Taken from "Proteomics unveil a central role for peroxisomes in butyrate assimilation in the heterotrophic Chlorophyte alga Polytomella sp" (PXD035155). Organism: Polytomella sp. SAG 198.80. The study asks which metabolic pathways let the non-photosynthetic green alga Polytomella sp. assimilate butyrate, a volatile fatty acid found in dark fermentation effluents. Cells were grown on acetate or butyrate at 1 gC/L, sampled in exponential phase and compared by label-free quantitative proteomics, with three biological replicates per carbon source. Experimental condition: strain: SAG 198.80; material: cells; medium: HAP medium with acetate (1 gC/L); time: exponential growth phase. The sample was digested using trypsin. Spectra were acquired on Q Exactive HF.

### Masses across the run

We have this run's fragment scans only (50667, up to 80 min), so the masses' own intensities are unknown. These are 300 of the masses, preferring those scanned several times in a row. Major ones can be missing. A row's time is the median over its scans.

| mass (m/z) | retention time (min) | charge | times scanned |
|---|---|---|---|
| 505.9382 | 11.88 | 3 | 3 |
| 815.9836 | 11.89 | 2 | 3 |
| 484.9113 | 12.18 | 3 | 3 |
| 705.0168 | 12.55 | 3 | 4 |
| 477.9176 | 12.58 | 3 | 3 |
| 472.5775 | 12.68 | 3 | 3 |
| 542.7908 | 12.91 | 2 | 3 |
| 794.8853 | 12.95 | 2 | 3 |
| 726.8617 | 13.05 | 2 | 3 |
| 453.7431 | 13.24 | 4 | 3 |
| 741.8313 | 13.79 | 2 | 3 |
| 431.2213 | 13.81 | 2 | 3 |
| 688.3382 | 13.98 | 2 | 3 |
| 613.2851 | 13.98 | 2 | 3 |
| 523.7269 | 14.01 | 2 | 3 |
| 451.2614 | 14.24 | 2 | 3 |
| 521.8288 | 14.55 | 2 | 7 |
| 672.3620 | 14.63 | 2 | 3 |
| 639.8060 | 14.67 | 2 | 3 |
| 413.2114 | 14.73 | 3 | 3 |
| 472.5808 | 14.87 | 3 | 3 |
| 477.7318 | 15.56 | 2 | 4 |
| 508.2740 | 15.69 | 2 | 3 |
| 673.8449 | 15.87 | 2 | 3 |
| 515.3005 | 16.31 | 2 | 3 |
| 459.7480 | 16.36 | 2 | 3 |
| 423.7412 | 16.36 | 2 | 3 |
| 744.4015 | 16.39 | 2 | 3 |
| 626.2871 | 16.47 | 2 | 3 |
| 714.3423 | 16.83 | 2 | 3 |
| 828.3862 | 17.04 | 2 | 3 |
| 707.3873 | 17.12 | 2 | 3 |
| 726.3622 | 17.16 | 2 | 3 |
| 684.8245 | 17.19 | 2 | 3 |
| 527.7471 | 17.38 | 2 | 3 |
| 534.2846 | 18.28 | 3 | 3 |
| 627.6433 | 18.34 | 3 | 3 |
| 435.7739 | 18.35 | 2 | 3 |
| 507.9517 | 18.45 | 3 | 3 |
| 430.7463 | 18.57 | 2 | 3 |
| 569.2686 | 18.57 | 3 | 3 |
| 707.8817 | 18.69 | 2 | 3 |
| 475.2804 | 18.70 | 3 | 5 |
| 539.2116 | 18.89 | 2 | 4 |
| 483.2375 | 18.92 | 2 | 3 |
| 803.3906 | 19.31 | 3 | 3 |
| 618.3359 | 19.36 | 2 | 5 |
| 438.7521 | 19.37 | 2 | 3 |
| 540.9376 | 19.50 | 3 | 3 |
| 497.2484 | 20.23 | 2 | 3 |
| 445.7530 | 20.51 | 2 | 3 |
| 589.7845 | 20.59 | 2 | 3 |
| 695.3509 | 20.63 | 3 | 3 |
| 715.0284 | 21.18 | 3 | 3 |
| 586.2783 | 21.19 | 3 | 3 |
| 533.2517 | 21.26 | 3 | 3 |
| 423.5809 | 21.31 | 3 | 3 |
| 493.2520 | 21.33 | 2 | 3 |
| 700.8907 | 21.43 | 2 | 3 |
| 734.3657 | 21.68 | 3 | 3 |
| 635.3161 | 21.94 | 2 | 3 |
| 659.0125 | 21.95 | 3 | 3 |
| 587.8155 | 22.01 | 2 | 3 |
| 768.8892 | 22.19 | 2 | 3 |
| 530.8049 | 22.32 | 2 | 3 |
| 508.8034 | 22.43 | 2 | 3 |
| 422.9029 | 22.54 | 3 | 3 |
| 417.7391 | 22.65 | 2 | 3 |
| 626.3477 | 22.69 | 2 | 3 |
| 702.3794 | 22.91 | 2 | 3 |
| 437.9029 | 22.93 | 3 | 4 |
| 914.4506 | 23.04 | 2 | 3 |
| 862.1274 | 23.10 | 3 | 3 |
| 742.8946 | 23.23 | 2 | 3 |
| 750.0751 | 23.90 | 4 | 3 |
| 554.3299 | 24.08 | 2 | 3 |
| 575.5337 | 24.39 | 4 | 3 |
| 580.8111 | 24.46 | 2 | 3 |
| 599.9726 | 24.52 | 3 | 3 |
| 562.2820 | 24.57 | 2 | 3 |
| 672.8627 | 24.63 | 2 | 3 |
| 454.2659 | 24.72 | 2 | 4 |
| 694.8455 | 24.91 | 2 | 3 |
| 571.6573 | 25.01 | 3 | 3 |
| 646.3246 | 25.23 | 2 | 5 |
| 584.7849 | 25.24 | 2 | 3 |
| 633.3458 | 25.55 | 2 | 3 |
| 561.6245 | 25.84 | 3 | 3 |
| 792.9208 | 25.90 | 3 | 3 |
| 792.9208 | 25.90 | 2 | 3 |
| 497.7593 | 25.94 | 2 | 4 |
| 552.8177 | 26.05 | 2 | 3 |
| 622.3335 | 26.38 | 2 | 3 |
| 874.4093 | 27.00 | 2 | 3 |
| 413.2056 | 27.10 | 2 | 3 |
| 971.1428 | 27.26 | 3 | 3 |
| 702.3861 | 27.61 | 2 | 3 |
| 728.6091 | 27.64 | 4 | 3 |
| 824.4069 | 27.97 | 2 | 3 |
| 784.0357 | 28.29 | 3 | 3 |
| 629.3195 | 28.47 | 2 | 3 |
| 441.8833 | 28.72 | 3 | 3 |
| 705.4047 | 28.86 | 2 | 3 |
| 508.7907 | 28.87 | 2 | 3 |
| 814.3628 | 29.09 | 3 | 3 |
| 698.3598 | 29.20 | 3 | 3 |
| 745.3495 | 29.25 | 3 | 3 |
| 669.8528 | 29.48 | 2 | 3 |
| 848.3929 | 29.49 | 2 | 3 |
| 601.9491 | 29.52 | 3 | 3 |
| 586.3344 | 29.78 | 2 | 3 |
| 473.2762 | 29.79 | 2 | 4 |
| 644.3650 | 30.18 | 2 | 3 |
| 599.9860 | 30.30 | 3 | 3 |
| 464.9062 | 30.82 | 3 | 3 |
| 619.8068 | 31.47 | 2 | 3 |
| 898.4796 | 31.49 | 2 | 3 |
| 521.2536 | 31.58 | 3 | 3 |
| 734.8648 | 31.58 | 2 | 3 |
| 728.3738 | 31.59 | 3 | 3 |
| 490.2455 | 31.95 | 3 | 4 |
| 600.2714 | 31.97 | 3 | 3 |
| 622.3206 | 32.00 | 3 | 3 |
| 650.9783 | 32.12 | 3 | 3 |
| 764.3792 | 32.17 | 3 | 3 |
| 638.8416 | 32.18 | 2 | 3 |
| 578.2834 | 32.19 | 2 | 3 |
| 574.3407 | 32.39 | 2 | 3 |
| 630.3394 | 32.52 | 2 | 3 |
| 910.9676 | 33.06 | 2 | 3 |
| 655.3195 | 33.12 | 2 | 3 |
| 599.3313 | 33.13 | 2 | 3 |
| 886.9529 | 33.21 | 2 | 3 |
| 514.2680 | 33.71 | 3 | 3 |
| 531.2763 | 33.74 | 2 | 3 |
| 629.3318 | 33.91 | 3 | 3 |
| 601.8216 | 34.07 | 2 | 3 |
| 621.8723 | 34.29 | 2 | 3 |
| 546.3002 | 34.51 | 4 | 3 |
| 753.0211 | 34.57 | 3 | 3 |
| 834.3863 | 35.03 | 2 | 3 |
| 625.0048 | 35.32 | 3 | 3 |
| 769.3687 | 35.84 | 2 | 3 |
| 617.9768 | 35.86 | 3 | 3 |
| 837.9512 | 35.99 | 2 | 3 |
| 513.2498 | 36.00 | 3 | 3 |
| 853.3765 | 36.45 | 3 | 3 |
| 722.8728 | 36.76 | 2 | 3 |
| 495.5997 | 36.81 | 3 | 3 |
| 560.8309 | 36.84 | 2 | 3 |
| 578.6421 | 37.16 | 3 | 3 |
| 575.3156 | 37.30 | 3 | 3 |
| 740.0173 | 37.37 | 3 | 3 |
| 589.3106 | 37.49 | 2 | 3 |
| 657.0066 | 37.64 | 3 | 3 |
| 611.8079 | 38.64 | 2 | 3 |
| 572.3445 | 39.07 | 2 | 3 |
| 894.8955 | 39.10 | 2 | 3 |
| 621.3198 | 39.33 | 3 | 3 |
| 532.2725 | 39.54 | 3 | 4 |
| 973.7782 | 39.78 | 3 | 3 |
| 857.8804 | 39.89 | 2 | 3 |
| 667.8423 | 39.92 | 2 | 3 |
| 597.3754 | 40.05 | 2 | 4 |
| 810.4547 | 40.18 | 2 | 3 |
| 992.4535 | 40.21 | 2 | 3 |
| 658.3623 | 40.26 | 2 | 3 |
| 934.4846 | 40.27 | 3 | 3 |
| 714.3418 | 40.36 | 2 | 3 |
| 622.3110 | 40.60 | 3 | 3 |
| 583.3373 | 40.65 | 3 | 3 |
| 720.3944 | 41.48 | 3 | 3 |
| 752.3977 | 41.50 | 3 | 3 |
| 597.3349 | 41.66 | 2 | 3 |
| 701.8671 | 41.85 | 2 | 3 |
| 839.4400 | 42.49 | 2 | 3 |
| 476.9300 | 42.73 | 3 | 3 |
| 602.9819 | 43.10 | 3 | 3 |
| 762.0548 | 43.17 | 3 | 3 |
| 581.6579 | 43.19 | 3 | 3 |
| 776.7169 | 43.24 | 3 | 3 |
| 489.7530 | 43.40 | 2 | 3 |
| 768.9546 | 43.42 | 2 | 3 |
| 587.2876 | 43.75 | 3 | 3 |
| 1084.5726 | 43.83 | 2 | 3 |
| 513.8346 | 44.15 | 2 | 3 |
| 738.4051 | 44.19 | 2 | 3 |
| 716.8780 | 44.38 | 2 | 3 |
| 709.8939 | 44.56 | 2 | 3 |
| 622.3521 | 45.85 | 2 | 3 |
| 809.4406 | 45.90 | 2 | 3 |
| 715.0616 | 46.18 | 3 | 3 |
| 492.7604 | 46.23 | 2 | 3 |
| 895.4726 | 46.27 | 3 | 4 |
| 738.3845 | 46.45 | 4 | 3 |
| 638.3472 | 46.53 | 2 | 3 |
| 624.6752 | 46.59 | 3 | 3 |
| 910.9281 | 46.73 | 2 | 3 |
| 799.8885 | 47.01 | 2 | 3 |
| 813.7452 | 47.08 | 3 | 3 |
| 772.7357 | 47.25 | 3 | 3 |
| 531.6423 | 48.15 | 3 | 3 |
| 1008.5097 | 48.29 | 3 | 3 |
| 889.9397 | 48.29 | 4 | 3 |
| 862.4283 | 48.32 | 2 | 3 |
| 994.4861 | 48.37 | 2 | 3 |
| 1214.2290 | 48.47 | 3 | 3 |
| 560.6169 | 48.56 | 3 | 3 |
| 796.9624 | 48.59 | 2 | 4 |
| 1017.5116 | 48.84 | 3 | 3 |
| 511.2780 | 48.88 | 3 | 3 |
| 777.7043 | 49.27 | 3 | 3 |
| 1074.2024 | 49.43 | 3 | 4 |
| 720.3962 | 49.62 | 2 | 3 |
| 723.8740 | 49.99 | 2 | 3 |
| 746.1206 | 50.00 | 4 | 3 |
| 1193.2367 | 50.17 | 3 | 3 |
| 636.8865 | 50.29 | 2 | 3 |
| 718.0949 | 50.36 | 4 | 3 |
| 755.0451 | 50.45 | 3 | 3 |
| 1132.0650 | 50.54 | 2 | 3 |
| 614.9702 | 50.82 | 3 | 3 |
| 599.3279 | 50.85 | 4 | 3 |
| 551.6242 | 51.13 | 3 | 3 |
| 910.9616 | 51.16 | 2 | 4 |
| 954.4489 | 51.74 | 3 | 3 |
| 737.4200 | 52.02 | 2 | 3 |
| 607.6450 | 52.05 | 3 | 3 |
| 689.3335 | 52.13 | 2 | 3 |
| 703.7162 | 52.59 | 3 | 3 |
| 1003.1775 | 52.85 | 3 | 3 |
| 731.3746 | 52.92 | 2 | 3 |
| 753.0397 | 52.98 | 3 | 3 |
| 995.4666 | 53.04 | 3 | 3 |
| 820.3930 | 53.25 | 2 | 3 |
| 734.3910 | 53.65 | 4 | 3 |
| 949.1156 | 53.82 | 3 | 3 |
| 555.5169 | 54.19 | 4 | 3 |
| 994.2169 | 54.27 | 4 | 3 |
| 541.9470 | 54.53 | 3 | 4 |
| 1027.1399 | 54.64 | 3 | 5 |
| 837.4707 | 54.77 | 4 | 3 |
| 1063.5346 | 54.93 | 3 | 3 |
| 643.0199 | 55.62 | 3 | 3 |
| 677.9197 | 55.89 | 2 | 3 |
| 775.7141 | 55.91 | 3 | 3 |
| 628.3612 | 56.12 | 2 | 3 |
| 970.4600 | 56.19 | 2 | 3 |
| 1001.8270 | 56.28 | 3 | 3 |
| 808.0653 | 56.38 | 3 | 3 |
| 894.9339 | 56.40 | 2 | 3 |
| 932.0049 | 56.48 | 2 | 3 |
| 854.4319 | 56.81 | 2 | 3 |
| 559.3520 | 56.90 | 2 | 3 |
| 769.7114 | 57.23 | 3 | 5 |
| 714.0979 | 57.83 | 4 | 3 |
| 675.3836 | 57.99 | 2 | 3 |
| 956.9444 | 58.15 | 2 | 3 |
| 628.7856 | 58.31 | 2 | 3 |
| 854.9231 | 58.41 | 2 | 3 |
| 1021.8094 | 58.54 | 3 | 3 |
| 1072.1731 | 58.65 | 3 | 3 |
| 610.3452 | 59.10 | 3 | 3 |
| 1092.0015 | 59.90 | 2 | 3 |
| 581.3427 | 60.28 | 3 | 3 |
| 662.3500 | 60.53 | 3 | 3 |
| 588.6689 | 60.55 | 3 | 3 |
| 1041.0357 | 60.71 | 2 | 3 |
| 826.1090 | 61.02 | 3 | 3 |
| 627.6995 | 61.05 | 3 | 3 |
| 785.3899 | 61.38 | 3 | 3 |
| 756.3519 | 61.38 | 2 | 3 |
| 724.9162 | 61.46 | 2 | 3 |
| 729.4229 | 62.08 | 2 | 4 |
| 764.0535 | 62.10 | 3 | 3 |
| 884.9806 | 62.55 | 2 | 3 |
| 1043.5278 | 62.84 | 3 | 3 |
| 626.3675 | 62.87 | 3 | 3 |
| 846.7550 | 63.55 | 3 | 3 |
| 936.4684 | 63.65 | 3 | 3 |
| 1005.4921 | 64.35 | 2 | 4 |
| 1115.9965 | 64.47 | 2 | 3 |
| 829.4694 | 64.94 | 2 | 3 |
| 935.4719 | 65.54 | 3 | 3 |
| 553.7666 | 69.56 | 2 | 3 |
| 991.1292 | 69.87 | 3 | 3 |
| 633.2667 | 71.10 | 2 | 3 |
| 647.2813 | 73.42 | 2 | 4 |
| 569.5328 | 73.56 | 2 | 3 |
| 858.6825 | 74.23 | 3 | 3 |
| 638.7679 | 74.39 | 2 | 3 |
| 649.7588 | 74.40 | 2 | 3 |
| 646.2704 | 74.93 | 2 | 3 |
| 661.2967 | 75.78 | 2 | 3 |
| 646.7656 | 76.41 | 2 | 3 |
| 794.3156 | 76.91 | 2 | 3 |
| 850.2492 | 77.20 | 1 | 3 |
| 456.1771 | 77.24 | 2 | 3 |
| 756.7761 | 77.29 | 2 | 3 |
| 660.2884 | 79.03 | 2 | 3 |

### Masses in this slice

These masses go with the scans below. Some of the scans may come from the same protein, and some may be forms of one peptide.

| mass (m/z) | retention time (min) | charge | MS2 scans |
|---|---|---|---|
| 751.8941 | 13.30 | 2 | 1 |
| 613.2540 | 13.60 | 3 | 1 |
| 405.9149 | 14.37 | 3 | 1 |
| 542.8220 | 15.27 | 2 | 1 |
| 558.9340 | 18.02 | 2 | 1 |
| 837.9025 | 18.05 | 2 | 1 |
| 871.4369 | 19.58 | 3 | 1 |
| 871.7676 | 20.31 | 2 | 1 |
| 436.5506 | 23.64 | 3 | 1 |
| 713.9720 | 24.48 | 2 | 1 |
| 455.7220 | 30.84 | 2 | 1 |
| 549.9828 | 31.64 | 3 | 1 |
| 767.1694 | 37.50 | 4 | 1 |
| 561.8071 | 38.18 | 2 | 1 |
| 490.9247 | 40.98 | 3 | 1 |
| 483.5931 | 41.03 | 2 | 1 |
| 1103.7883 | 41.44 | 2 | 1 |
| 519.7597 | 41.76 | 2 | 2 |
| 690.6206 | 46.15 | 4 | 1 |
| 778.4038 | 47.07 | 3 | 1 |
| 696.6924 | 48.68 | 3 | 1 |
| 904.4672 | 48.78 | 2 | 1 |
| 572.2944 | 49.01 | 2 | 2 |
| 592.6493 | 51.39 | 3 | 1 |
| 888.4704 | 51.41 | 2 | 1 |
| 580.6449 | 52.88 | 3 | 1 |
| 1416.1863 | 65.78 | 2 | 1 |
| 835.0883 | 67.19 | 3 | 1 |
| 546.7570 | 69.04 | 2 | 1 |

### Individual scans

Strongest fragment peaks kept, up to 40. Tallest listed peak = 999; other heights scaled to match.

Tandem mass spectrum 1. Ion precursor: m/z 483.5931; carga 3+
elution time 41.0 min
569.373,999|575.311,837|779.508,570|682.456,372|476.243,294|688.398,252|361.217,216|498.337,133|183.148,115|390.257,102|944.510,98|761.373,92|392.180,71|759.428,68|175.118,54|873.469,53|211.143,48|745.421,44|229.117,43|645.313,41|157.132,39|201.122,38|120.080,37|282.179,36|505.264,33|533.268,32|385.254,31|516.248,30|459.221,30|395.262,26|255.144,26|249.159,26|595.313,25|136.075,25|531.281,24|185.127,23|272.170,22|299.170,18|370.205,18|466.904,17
Peak annotations: 175.118 -> y1; 361.217 -> y3; 476.243 -> y4; 575.311 -> y5; 688.398 -> y6; 759.428 -> y7; 873.469 -> y8; 944.510 -> y9; 229.117 -> b2; 392.180 -> b3; 505.264 -> b4; 761.373 -> b7; 459.221 -> y4-NH3; 201.122 -> a2; 157.132 -> internal LA-CO; 185.127 -> internal LA; 299.170 -> internal LAN; 370.205 -> internal LANA; 136.075 -> immonium Y
Interpretation: VEYLANAIVDSVR (prob. 99%)
From: Aspartate aminotransferase (PPAR00522_LOCUS18601, A0A7S0YPE3, Polytomella parva)

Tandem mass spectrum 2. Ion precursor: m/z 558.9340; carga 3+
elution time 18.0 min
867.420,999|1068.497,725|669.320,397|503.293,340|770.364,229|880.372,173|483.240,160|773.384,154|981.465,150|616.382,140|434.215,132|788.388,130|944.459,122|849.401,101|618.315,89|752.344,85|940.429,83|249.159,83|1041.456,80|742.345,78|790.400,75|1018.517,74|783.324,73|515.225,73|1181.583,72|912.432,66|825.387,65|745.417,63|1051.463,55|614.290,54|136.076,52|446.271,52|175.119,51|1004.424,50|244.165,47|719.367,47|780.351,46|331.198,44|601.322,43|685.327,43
Peak annotations: 175.119 -> y1; 483.240 -> y4; 669.320 -> y5; 770.364 -> y6; 867.420 -> y7; 434.215 -> y7 2+; 981.465 -> y8; 1068.497 -> y9; 1181.583 -> y10; 849.401 -> y7-H2O; 1051.463 -> y9-NH3; 136.076 -> immonium Y
Interpretation: GSSVYISNPTWGNHR (prob. 99%)
From: Aspartate aminotransferase (PPAR00522_LOCUS18601, A0A7S0YPE3, Polytomella parva)

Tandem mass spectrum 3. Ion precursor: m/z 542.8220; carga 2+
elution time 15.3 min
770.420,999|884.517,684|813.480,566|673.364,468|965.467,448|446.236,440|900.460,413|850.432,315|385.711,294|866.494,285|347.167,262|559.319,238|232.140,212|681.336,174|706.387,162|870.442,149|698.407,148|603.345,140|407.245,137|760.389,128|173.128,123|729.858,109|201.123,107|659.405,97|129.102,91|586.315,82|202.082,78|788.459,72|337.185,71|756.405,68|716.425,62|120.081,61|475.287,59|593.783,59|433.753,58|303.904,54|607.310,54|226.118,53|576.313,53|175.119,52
Peak annotations: 475.287 -> y4; 603.345 -> y5; 716.425 -> y6; 813.480 -> y7; 407.245 -> y7 2+; 884.517 -> y8; 201.123 -> b2; 129.102 -> y1-H2O; 586.315 -> y5-NH3; 433.753 -> y8-H2O 2+; 173.128 -> a2
Interpretation: TVAPIQSQLK (prob. 99%)
From: Aspartate aminotransferase (PPAR00522_LOCUS18601, A0A7S0YPE3, Polytomella parva)

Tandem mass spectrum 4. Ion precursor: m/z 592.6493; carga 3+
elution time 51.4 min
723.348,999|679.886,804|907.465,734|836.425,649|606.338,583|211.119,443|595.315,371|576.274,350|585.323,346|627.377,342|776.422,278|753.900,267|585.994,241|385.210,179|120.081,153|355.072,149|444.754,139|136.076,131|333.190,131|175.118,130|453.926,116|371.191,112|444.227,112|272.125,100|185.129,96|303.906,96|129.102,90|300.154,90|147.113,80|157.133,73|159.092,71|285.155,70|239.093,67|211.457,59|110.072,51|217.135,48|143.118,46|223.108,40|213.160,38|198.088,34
Peak annotations: 147.113 -> y1; 333.190 -> y2; 576.274 -> y4; 723.348 -> y5; 836.425 -> y6; 907.465 -> y7; 185.129 -> b2; 385.210 -> b4; 129.102 -> y1-H2O; 444.227 -> y3-NH3; 157.133 -> a2; 272.125 -> internal AAE; 300.154 -> internal AEV; 371.191 -> internal AAEV; 120.081 -> immonium F; 159.092 -> immonium W
Interpretation: IAAEVVNTAALFDQWK (prob. 99%)
From: Aspartate aminotransferase (PPAR00522_LOCUS18601, A0A7S0YPE3, Polytomella parva)

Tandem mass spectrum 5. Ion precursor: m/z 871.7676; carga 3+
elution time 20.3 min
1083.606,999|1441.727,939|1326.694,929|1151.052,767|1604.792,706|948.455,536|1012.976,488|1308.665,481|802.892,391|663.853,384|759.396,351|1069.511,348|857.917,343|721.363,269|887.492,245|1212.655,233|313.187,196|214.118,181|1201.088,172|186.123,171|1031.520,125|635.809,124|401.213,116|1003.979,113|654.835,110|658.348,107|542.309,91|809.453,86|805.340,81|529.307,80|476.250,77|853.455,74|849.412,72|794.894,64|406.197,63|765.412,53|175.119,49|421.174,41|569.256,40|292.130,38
Peak annotations: 175.119 -> y1; 401.213 -> y3; 529.307 -> y4; 658.348 -> y5; 759.396 -> y6; 887.492 -> y7; 1083.606 -> y9; 542.309 -> y9 2+; 1212.655 -> y10; 1326.694 -> y11; 663.853 -> y11 2+; 1441.727 -> y12; 721.363 -> y12 2+; 1604.792 -> y13; 802.892 -> y13 2+; 948.455 -> y15 2+; 1012.976 -> y16 2+; 1069.511 -> y17 2+; 1151.052 -> y18 2+; 214.118 -> b2; 313.187 -> b3; 476.250 -> b4; 857.917 -> y14-H2O 2+; 1003.979 -> y16-H2O 2+; 186.123 -> a2; 292.130 -> internal YQ; 406.197 -> internal YIE; 421.174 -> internal EYQ; 569.256 -> internal YIEY
Interpretation: NVVYIEYQYN(deam)NEPVKTEKPER (prob. 98%)
From: Hyaluronan/mRNA-binding protein domain-containing protein (PPAR00522_LOCUS22062, A0A7S0YTW5, Polytomella parva)

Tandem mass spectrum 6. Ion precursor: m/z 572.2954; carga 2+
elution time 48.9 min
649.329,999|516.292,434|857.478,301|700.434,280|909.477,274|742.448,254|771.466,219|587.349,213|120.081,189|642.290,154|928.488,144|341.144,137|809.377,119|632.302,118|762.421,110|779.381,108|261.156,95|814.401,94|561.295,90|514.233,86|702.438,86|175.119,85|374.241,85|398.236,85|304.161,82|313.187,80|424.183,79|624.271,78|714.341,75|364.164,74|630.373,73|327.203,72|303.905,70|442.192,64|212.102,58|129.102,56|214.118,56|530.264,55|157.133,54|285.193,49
Peak annotations: 175.119 -> y1; 304.161 -> y2; 649.329 -> y5; 762.421 -> y6; 909.477 -> y7; 632.302 -> y5-NH3; 364.164 -> b3-H2O; 120.081 -> immonium F
Interpretation: FSFLPFTER (prob. 99%)
From: Nudix hydrolase domain-containing protein (PPAR00522_LOCUS17826, A0A7S0VFH7, Polytomella parva)

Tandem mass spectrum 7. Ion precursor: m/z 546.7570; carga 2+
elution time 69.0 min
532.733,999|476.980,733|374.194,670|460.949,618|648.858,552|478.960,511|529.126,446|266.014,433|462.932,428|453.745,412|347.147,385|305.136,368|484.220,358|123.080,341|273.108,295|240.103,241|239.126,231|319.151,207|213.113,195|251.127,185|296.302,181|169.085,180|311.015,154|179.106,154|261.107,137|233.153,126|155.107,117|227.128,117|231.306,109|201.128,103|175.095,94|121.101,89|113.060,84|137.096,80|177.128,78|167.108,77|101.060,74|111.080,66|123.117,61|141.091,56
Peak annotations: none made
Interpretation: no confident match

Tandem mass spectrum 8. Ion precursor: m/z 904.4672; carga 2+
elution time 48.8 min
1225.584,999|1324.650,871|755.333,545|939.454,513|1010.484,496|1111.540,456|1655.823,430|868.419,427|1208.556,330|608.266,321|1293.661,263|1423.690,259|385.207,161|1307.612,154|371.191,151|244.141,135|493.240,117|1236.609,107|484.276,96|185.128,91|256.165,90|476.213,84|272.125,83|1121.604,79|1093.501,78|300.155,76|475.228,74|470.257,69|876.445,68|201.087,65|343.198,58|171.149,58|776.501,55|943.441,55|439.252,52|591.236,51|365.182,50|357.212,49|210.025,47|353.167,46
Against scan 4, this peptide measures about 31.99 Da heavier. Recurring here: that scan's b2 and b4. Moved by the same mass: scan 4's y2 to 365.182, y4 to 608.266, y5 to 755.333, y6 to 868.419, y7 to 939.454.
Peak annotations: 365.182 -> y2; 493.240 -> y3; 608.266 -> y4; 755.333 -> y5; 868.419 -> y6; 939.454 -> y7; 1010.484 -> y8; 1111.540 -> y9; 1225.584 -> y10; 1324.650 -> y11; 185.128 -> b2; 256.165 -> b3; 385.207 -> b4; 484.276 -> b5; 475.228 -> y3-H2O; 476.213 -> y3-NH3; 591.236 -> y4-NH3; 1208.556 -> y10-NH3; 357.212 -> a4; 201.087 -> internal AE; 272.125 -> internal AAE; 300.155 -> internal AEV; 371.191 -> internal AAEV
Interpretation: IAAEVVNTAALFDQW(diox)K (prob. 90%)
From: Aspartate aminotransferase (PPAR00522_LOCUS18601, A0A7S0YPE3, Polytomella parva)

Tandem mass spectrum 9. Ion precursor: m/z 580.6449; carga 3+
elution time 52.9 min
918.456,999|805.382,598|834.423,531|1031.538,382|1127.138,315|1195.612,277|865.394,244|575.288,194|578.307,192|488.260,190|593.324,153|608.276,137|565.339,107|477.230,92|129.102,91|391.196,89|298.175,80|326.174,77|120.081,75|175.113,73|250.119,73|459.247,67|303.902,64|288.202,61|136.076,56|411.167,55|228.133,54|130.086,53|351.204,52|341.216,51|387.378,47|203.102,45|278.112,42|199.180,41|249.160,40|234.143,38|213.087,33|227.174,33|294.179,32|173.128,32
Peak annotations: 294.179 -> y2; 351.204 -> y3; 488.260 -> y4; 575.288 -> y5; 805.382 -> y7; 918.456 -> y8; 1031.538 -> y9; 203.102 -> b2; 129.102 -> y1-H2O; 130.086 -> y1-NH3; 298.175 -> b3-H2O; 199.180 -> internal LL-CO; 227.174 -> internal LL; 228.133 -> internal LN; 250.119 -> internal NY-CO; 278.112 -> internal NY; 341.216 -> internal LLN; 391.196 -> internal LNY; 120.081 -> immonium F; 136.076 -> immonium Y
Interpretation: TTLLNYILTESHGFK selected as M+3 (prob. 90%); alternatively TTLLN(deam)YILTESHGFK selected as M+2 (prob. 5%)
The 1 Da shift has two readings: isotope or deamidation.
From: CobW C-terminal domain-containing protein (PPAR00522_LOCUS8493, A0A7S0YEL4, Polytomella parva)

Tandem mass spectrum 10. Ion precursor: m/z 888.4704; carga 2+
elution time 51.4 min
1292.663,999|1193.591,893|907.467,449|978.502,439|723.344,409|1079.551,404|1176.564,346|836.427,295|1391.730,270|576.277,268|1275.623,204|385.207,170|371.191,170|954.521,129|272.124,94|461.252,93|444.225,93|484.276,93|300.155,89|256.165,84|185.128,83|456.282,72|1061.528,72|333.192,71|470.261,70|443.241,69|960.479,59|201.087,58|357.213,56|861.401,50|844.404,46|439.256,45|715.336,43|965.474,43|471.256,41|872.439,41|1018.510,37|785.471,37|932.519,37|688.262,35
Same neutral mass as scan 4, in a different charge state and at about the same time. Recurring here: that scan's b2, b4, y2, y4, y5, y6 and y7.
Peak annotations: 333.192 -> y2; 461.252 -> y3; 576.277 -> y4; 723.344 -> y5; 836.427 -> y6; 907.467 -> y7; 978.502 -> y8; 1079.551 -> y9; 1193.591 -> y10; 1292.663 -> y11; 1391.730 -> y12; 185.128 -> b2; 256.165 -> b3; 385.207 -> b4; 484.276 -> b5; 443.241 -> y3-H2O; 444.225 -> y3-NH3; 1176.564 -> y10-NH3; 357.213 -> a4; 456.282 -> a5; 201.087 -> internal AE; 272.124 -> internal AAE; 300.155 -> internal AEV; 371.191 -> internal AAEV
Interpretation: IAAEVVNTAALFDQWK (prob. 99%)
From: Aspartate aminotransferase (PPAR00522_LOCUS18601, A0A7S0YPE3, Polytomella parva)

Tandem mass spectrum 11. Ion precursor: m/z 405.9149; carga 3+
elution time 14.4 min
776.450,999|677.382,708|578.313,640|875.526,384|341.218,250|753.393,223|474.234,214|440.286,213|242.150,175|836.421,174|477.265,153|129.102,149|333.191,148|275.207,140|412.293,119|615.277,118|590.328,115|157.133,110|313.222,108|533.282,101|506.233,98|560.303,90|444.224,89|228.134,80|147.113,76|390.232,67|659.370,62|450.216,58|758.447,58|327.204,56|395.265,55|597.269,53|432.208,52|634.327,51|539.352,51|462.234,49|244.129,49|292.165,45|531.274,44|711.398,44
Peak annotations: 147.113 -> y1; 275.207 -> y2; 390.232 -> y3; 477.265 -> y4; 578.313 -> y5; 677.382 -> y6; 776.450 -> y7; 875.526 -> y8; 228.134 -> b3; 341.218 -> b4; 440.286 -> b5; 539.352 -> b6; 560.303 -> y5-H2O; 659.370 -> y6-H2O; 129.102 -> a2; 313.222 -> a4; 412.293 -> a5; 242.150 -> internal GAL; 244.129 -> internal DK; 432.208 -> internal TSDK
Interpretation: VGALVVVTSDKK (prob. 99%)
From: Aspartate aminotransferase (PPAR00522_LOCUS18601, A0A7S0YPE3, Polytomella parva)

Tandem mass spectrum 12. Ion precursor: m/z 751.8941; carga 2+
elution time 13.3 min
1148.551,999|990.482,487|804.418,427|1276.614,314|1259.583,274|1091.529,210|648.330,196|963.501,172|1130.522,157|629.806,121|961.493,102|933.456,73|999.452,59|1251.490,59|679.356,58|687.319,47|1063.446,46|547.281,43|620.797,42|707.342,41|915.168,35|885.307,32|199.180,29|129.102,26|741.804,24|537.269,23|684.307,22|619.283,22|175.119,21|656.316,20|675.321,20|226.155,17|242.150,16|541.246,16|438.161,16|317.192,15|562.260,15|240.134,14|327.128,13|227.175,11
Peak annotations: 175.119 -> y1; 317.192 -> y3; 547.281 -> y5; 648.330 -> y6; 804.418 -> y8; 933.456 -> y9; 990.482 -> y10; 1091.529 -> y11; 1148.551 -> y12; 1276.614 -> y13; 227.175 -> b2; 537.269 -> y11-H2O 2+; 1259.583 -> y13-NH3; 629.806 -> y13-H2O 2+; 199.180 -> a2; 242.150 -> internal LQ
Interpretation: ILQGTGEGVTTEAAR (prob. 99%)
From: Uncharacterized protein (PPAR00522_LOCUS8898, A0A7S0UUQ1, Polytomella parva)

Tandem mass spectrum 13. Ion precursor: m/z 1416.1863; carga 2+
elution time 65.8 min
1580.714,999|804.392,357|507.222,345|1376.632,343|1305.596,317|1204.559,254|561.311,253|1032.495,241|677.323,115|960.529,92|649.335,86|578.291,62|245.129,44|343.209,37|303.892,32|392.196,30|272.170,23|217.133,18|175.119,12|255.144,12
Peak annotations: 175.119 -> y1; 272.170 -> y2; 343.209 -> y3; 561.311 -> y5; 804.392 -> y7; 1032.495 -> y9; 1204.559 -> y11; 1305.596 -> y12; 1376.632 -> y13; 1580.714 -> y15; 960.529 -> b9; 255.144 -> y2-NH3; 217.133 -> internal PF-CO; 245.129 -> internal PF; 392.196 -> internal PFF; 507.222 -> internal PFFD; 677.323 -> internal PFFDVA
Interpretation: GLLPFFDVAYQGFATGDLDQDAFAPR (prob. 90%)
From: Aspartate aminotransferase (PPAR00522_LOCUS18601, A0A7S0YPE3, Polytomella parva)

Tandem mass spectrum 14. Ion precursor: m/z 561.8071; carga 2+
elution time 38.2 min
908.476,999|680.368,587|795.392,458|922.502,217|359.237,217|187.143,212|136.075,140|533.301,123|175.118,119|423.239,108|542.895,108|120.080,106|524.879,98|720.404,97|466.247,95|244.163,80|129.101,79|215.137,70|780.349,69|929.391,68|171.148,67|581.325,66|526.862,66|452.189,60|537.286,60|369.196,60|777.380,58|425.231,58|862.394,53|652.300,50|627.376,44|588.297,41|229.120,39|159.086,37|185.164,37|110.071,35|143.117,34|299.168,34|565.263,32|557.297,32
Peak annotations: 175.118 -> y1; 533.301 -> y5; 680.368 -> y6; 795.392 -> y7; 908.476 -> y8; 215.137 -> b2; 777.380 -> y7-H2O; 187.143 -> a2; 120.080 -> immonium F
Interpretation: TILDFGSTLR (prob. 99%)
From: Uncharacterized protein (PPAR00522_LOCUS7042, A0A7S0UW31, Polytomella parva)

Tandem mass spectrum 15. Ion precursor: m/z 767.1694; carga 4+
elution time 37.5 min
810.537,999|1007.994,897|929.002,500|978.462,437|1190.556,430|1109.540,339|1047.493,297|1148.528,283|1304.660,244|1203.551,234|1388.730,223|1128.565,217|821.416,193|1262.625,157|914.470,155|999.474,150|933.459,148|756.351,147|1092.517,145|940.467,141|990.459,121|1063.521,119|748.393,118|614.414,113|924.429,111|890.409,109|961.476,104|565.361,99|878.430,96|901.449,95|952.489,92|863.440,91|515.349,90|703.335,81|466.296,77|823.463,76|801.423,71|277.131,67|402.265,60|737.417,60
Peak annotations: 402.265 -> y4; 515.349 -> y5; 614.414 -> y6; 810.537 -> y8; 929.002 -> y17 2+; 940.467 -> b9; 1007.994 -> b19 2+; 1128.565 -> b21 2+; 999.474 -> b19-NH3 2+; 466.296 -> internal PVVLG; 565.361 -> internal PVVLGV
Interpretation: ASTNPNKLNLGVGAYRDENLQPVVLGVVK (prob. 90%)
From: Aspartate aminotransferase (PPAR00522_LOCUS18601, A0A7S0YPE3, Polytomella parva)

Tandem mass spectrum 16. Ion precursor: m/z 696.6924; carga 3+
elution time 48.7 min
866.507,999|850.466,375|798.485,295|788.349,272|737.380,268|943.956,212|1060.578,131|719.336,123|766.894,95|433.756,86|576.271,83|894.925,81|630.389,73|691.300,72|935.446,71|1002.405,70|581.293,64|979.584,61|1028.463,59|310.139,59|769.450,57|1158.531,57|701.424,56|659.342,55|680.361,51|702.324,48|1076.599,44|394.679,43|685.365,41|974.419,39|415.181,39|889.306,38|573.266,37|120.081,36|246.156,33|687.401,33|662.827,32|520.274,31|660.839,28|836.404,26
Peak annotations: 581.293 -> y5; 680.361 -> y6; 737.380 -> y7; 850.466 -> y8; 685.365 -> y13 2+; 719.336 -> b7; 1028.463 -> b10; 310.139 -> internal PPD; 520.274 -> internal PPDPI; 120.081 -> immonium F
Interpretation: FSGVEQAPPDPILGVSEAFK (prob. 90%)
From: Aspartate aminotransferase (PPAR00522_LOCUS18601, A0A7S0YPE3, Polytomella parva)

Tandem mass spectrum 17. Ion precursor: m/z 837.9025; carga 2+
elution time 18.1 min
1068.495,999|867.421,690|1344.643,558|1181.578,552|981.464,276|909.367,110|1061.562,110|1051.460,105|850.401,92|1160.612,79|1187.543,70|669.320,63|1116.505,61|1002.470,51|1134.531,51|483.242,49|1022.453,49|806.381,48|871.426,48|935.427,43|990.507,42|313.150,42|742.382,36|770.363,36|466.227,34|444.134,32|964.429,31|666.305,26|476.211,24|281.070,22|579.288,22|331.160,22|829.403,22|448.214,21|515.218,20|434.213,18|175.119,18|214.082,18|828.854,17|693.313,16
Same neutral mass as scan 2, at another charge and at about the same time. The peaks in common include that scan's y4, y5, y6, y7, y7 2+, y8, y9 and y10.
Peak annotations: 175.119 -> y1; 483.242 -> y4; 669.320 -> y5; 770.363 -> y6; 867.421 -> y7; 434.213 -> y7 2+; 981.464 -> y8; 1068.495 -> y9; 1181.578 -> y10; 1344.643 -> y11; 331.160 -> b4; 850.401 -> y7-NH3; 964.429 -> y8-NH3; 1051.460 -> y9-NH3; 214.082 -> b3-H2O; 313.150 -> b4-H2O; 476.211 -> b5-H2O; 693.313 -> internal PTWGNH
Interpretation: GSSVYISNPTWGNHR (prob. 99%)
From: Aspartate aminotransferase (PPAR00522_LOCUS18601, A0A7S0YPE3, Polytomella parva)

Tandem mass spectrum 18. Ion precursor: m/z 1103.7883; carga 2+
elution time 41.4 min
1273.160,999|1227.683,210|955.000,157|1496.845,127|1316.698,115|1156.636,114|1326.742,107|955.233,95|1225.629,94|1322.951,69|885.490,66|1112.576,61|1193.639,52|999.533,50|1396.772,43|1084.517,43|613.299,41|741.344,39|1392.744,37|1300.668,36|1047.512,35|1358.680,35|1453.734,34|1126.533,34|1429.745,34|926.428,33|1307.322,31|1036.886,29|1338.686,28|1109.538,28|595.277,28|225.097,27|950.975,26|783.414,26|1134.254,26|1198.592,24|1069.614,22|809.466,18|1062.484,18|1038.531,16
Peak annotations: none made
Interpretation: no reliable match

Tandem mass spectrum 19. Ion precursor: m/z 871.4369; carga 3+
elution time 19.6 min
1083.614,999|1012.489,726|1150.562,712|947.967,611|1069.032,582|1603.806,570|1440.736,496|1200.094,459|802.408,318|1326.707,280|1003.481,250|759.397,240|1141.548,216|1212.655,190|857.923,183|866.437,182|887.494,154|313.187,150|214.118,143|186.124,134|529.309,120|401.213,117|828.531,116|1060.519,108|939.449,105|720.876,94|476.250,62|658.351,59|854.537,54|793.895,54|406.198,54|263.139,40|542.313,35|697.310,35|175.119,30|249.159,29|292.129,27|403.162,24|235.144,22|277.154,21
Against scan 5, the neutral mass is about 0.99 Da lighter. Recurring here: that scan's y4, y5, y6, y7, y9, y9 2+, y10 and y11. Moved by the same mass, divided by the ion's charge: scan 5's y12 to 1440.736, y12 2+ to 720.876, y13 to 1603.806, y13 2+ to 802.408, y15 2+ to 947.967.
Peak annotations: 175.119 -> y1; 401.213 -> y3; 529.309 -> y4; 658.351 -> y5; 759.397 -> y6; 887.494 -> y7; 1083.614 -> y9; 542.313 -> y9 2+; 1212.655 -> y10; 1326.707 -> y11; 1440.736 -> y12; 720.876 -> y12 2+; 1603.806 -> y13; 802.408 -> y13 2+; 866.437 -> y14 2+; 947.967 -> y15 2+; 1012.489 -> y16 2+; 1069.032 -> y17 2+; 1150.562 -> y18 2+; 1200.094 -> y19 2+; 214.118 -> b2; 313.187 -> b3; 476.250 -> b4; 793.895 -> y13-NH3 2+; 857.923 -> y14-NH3 2+; 939.449 -> y15-NH3 2+; 1003.481 -> y16-H2O 2+; 1060.519 -> y17-NH3 2+; 1141.548 -> y18-H2O 2+; 186.124 -> a2; 235.144 -> internal VY-CO; 249.159 -> internal YI-CO; 263.139 -> internal VY; 277.154 -> internal YI; 292.129 -> internal YQ; 406.198 -> internal YIE
Interpretation: NVVYIEYQYNNEPVKTEKPER (prob. 99%)
From: Hyaluronan/mRNA-binding protein domain-containing protein (PPAR00522_LOCUS22062, A0A7S0YTW5, Polytomella parva)

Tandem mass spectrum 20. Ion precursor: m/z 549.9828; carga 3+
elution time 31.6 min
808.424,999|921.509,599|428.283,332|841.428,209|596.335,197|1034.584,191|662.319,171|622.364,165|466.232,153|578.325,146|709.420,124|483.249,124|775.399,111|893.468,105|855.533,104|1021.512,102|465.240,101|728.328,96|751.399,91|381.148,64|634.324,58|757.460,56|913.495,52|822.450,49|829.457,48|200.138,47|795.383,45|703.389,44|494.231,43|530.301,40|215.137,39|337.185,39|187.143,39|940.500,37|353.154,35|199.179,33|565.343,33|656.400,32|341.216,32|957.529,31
Peak annotations: 428.283 -> y4; 565.343 -> y5; 622.364 -> y6; 751.399 -> y7; 808.424 -> y8; 921.509 -> y9; 1034.584 -> y10; 483.249 -> b5-H2O; 596.335 -> b6-H2O; 709.420 -> b7-H2O; 187.143 -> internal TL-CO; 215.137 -> internal TL; 381.148 -> internal GEGH
Interpretation: QATVTLLLGEGHPAIK (prob. 90%)
From: Aspartate aminotransferase (PPAR00522_LOCUS18601, A0A7S0YPE3, Polytomella parva)

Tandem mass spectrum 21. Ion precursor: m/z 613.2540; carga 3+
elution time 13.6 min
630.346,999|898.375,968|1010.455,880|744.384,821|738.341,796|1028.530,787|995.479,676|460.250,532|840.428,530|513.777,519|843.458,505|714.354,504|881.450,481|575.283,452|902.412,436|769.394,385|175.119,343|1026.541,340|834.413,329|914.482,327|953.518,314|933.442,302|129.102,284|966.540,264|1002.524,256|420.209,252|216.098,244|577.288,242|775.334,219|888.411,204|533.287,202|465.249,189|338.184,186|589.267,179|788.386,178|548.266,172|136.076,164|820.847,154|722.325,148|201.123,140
Peak annotations: 175.119 -> y1; 577.288 -> y5; 714.354 -> y6; 902.412 -> y8
Interpretation: DC(cam)AIEAEM(ox)GMHTDVSR (prob. 85%)
From: Cytochrome c oxidase subunit 3 (cox3, E5Q2Z5, Polytomella parva)

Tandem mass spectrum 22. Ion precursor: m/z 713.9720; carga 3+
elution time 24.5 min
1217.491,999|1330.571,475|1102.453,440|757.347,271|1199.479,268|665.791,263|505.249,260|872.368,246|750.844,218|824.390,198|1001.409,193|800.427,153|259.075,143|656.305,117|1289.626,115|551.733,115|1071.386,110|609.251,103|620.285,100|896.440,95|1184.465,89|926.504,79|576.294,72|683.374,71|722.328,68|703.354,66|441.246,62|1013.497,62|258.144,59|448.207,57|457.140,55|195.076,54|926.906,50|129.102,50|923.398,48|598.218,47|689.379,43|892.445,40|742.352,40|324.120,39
Peak annotations: 620.285 -> y6; 757.347 -> y7; 872.368 -> y8; 1001.409 -> y9; 1102.453 -> y10; 551.733 -> y10 2+; 1217.491 -> y11; 609.251 -> y11 2+; 1330.571 -> y12; 665.791 -> y12 2+; 722.328 -> y13 2+; 750.844 -> y14 2+; 824.390 -> y15 2+; 129.102 -> y1-H2O; 258.144 -> y2-H2O; 1199.479 -> y11-H2O; 923.398 -> y17-H2O 2+; 259.075 -> b2-H2O
Interpretation: EM(ox)ESFGLLDTEDHDGTAEK (prob. 99%)
From: Transmembrane protein 45B (PPAR00522_LOCUS6261, A0A7S0UV12, Polytomella parva)

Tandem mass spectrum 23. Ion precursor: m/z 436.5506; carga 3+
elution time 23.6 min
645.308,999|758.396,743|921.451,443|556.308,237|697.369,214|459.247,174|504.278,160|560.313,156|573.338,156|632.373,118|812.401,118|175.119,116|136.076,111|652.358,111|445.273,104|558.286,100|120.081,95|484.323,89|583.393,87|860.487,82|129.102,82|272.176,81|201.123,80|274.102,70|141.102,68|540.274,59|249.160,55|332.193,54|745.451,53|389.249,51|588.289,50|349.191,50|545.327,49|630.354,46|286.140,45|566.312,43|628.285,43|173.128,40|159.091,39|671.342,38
Peak annotations: 175.119 -> y1; 459.247 -> y3; 588.289 -> y4; 645.308 -> y5; 758.396 -> y6; 921.451 -> y7; 274.102 -> b3; 286.140 -> y4-NH3 2+; 628.285 -> y5-NH3; 120.081 -> immonium F; 136.076 -> immonium Y
Interpretation: TGDIYLGEFHR (prob. 99%)
From: Uncharacterized protein (PPAR00522_LOCUS22304, A0A7S0VQ68, Polytomella parva)

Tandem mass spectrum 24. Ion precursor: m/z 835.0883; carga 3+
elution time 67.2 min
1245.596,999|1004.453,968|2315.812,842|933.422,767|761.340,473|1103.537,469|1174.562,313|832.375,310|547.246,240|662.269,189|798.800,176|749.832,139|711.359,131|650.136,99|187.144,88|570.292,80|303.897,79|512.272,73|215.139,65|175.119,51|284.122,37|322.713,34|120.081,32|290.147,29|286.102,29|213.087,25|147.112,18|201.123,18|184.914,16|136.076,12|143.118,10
Peak annotations: 175.119 -> y1; 290.147 -> y2; 547.246 -> y4; 662.269 -> y5; 761.340 -> y6; 832.375 -> y7; 933.422 -> y8; 1004.453 -> y9; 1103.537 -> y10; 1174.562 -> y11; 1245.596 -> y12; 215.139 -> b2; 711.359 -> b8-H2O; 187.144 -> a2; 201.123 -> internal LS
Interpretation: TLETAAAALSESIAAVATAVDQEDR (prob. 99%)
From: Uncharacterized protein (PPAR00522_LOCUS7042, A0A7S0UW31, Polytomella parva)

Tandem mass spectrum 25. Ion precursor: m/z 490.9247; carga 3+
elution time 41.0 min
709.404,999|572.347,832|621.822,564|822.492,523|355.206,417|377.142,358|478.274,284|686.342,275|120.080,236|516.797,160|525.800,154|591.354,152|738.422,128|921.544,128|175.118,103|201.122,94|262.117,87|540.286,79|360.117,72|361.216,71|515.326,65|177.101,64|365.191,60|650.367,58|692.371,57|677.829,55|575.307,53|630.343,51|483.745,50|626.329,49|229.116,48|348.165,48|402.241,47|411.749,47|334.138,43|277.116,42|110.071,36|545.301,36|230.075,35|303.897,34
Against scan 1, the neutral mass is about 21.99 Da heavier. The peaks in common include scan 1's b2, y1 and y3.
Peak annotations: 175.118 -> y1; 361.216 -> y3; 483.745 -> y9 2+; 540.286 -> y10 2+; 621.822 -> y11 2+; 686.342 -> y12 2+; 229.116 -> b2; 692.371 -> y6-H2O; 677.829 -> y12-NH3 2+; 201.122 -> a2
Interpretation: VEYLANAIVDSVR + a sodium ion in place of a proton (+21.982 Da) (site open) (prob. 90%)
From: Aspartate aminotransferase (PPAR00522_LOCUS18601, A0A7S0YPE3, Polytomella parva)

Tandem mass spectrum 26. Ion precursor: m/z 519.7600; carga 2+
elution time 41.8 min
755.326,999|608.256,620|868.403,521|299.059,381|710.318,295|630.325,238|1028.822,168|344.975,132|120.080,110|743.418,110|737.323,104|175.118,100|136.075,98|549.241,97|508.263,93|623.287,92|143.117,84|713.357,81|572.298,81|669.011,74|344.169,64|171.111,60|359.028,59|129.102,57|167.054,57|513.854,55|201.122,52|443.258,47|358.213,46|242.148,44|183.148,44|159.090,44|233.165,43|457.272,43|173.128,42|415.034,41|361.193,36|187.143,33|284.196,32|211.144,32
Peak annotations: 175.118 -> y1; 361.193 -> y2; 608.256 -> y4; 755.326 -> y5; 868.403 -> y6; 171.111 -> b2; 284.196 -> b3; 344.169 -> y2-NH3; 737.323 -> y5-H2O; 143.117 -> a2; 120.080 -> immonium F; 159.090 -> immonium W
Interpretation: GLLFSC(cam)WR (prob. 99%)
From: C-CAP/cofactor C-like domain-containing protein (PPAR00522_LOCUS9913, A0A7S0UW29, Polytomella parva)

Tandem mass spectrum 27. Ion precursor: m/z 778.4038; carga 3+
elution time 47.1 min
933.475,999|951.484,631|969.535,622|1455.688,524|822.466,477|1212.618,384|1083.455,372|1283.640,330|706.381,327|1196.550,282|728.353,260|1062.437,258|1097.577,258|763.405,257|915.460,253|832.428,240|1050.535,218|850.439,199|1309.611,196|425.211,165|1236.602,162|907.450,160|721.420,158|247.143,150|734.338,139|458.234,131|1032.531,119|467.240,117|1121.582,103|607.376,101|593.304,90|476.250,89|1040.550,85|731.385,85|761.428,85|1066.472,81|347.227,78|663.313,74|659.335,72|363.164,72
Peak annotations: none made
Interpretation: no peptide assigned

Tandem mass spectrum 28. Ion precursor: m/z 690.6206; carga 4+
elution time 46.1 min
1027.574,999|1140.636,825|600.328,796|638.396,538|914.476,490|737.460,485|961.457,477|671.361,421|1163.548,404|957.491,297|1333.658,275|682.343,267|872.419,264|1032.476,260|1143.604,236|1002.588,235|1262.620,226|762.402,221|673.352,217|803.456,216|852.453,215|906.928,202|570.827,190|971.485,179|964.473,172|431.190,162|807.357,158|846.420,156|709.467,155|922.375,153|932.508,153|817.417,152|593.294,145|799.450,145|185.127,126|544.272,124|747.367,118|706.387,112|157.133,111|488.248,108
Peak annotations: 807.357 -> y6; 922.375 -> y7; 1163.548 -> y9; 1262.620 -> y10; 1333.658 -> y11; 906.928 -> y16 2+; 638.396 -> b6; 737.460 -> b7; 1032.476 -> y8-H2O; 709.467 -> a7
Interpretation: RASPLLVPLASSSFAVLKDEENPYR (prob. 90%)
From: Uncharacterized protein (PPAR00522_LOCUS22304, A0A7S0VQ68, Polytomella parva)

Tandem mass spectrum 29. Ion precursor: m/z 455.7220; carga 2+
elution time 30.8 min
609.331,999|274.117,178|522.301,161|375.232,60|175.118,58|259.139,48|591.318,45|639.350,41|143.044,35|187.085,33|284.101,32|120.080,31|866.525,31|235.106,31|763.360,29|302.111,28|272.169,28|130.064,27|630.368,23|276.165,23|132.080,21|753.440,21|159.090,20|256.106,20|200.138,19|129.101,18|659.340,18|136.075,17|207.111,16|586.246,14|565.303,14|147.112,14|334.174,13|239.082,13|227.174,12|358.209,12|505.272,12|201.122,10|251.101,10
Peak annotations: 175.118 -> y1; 276.165 -> y2; 375.232 -> y3; 522.301 -> y4; 609.331 -> y5; 302.111 -> b2; 259.139 -> y2-NH3; 358.209 -> y3-NH3; 505.272 -> y4-NH3; 591.318 -> y5-H2O; 284.101 -> b2-H2O; 274.117 -> a2; 201.122 -> internal VT; 207.111 -> internal SF-CO; 235.106 -> internal SF; 334.174 -> internal SFV; 120.080 -> immonium F; 159.090 -> immonium W
Interpretation: DWSFVTR (prob. 99%)
From: Aspartate aminotransferase (PPAR00522_LOCUS18601, A0A7S0YPE3, Polytomella parva)

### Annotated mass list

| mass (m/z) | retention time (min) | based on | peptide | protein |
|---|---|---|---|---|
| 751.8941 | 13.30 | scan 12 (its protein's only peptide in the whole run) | ILQGTGEGVTTEAAR | Uncharacterized protein (A0A7S0UUQ1) (rests on one peptide) |
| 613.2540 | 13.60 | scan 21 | DC(cam)AIEAEM(ox)GMHTDVSR | cox3 |
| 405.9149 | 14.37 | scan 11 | VGALVVVTSDKK | Aspartate aminotransferase (A0A7S0YPE3) |
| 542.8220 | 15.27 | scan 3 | TVAPIQSQLK | Aspartate aminotransferase (A0A7S0YPE3) |
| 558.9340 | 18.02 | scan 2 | GSSVYISNPTWGNHR | Aspartate aminotransferase (A0A7S0YPE3) |
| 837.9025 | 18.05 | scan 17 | GSSVYISNPTWGNHR | Aspartate aminotransferase (A0A7S0YPE3) |
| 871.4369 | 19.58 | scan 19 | NVVYIEYQYNNEPVKTEKPER | Hyaluronan/mRNA-binding protein domain-containing protein (A0A7S0YTW5) |
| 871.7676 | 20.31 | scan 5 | NVVYIEYQYN(deam)NEPVKTEKPER | Hyaluronan/mRNA-binding protein domain-containing protein (A0A7S0YTW5) |
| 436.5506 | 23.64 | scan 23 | TGDIYLGEFHR | Uncharacterized protein (A0A7S0VQ68) |
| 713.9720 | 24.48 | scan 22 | EM(ox)ESFGLLDTEDHDGTAEK | Transmembrane protein 45B (A0A7S0UV12) |
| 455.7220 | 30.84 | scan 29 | DWSFVTR | Aspartate aminotransferase (A0A7S0YPE3) |
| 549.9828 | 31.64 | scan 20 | QATVTLLLGEGHPAIK | Aspartate aminotransferase (A0A7S0YPE3) |
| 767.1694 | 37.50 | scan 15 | ASTNPNKLNLGVGAYRDENLQPVVLGVVK | Aspartate aminotransferase (A0A7S0YPE3) |
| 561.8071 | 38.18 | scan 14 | TILDFGSTLR | Uncharacterized protein (A0A7S0UW31) |
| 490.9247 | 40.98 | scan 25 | VEYLANAIVDSVR plus a sodium ion in place of a proton (+21.982 Da), site not determined | Aspartate aminotransferase (A0A7S0YPE3) |
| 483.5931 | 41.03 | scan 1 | VEYLANAIVDSVR | Aspartate aminotransferase (A0A7S0YPE3) |
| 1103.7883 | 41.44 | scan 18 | unassigned | - |
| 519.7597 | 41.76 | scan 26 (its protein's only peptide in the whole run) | GLLFSC(cam)WR | C-CAP/cofactor C-like domain-containing protein (A0A7S0UW29) (rests on one peptide) |
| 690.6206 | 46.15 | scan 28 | RASPLLVPLASSSFAVLKDEENPYR | Uncharacterized protein (A0A7S0VQ68) |
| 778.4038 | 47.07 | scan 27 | unassigned | - |
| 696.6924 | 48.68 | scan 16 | FSGVEQAPPDPILGVSEAFK | Aspartate aminotransferase (A0A7S0YPE3) |
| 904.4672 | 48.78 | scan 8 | IAAEVVNTAALFDQW(diox)K | Aspartate aminotransferase (A0A7S0YPE3) |
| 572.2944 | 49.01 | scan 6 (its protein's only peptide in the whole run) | FSFLPFTER | Nudix hydrolase domain-containing protein (A0A7S0VFH7) (rests on one peptide) |
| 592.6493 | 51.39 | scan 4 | IAAEVVNTAALFDQWK | Aspartate aminotransferase (A0A7S0YPE3) |
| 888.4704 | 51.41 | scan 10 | IAAEVVNTAALFDQWK | Aspartate aminotransferase (A0A7S0YPE3) |
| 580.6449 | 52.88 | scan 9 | TTLLNYILTESHGFK selected as M+3 | CobW C-terminal domain-containing protein (A0A7S0YEL4) |
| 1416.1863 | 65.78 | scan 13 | GLLPFFDVAYQGFATGDLDQDAFAPR | Aspartate aminotransferase (A0A7S0YPE3) |
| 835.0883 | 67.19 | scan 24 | TLETAAAALSESIAAVATAVDQEDR | Uncharacterized protein (A0A7S0UW31) |
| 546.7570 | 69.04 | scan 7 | unassigned | - |

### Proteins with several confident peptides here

- Scans 1, 2, 3, 4, 8, 10, 11, 13, 15, 16, 17, 20, 25 and 29: 10 peptides of Aspartate aminotransferase (PPAR00522_LOCUS18601, A0A7S0YPE3, Polytomella parva). These scans cover residues 49-97, 123-138, 167-181, 252-277, 303-324, 341-356, 385-391 and 433-445 of its 450 residues.
- Scans 14 and 24: 2 peptides of Uncharacterized protein (PPAR00522_LOCUS7042, A0A7S0UW31, Polytomella parva). These scans cover residues 58-82 and 186-195 of its 351 residues.
- Scans 23 and 28: 2 peptides of Uncharacterized protein (PPAR00522_LOCUS22304, A0A7S0VQ68, Polytomella parva). These scans cover residues 408-418 and 523-547 of its 605 residues.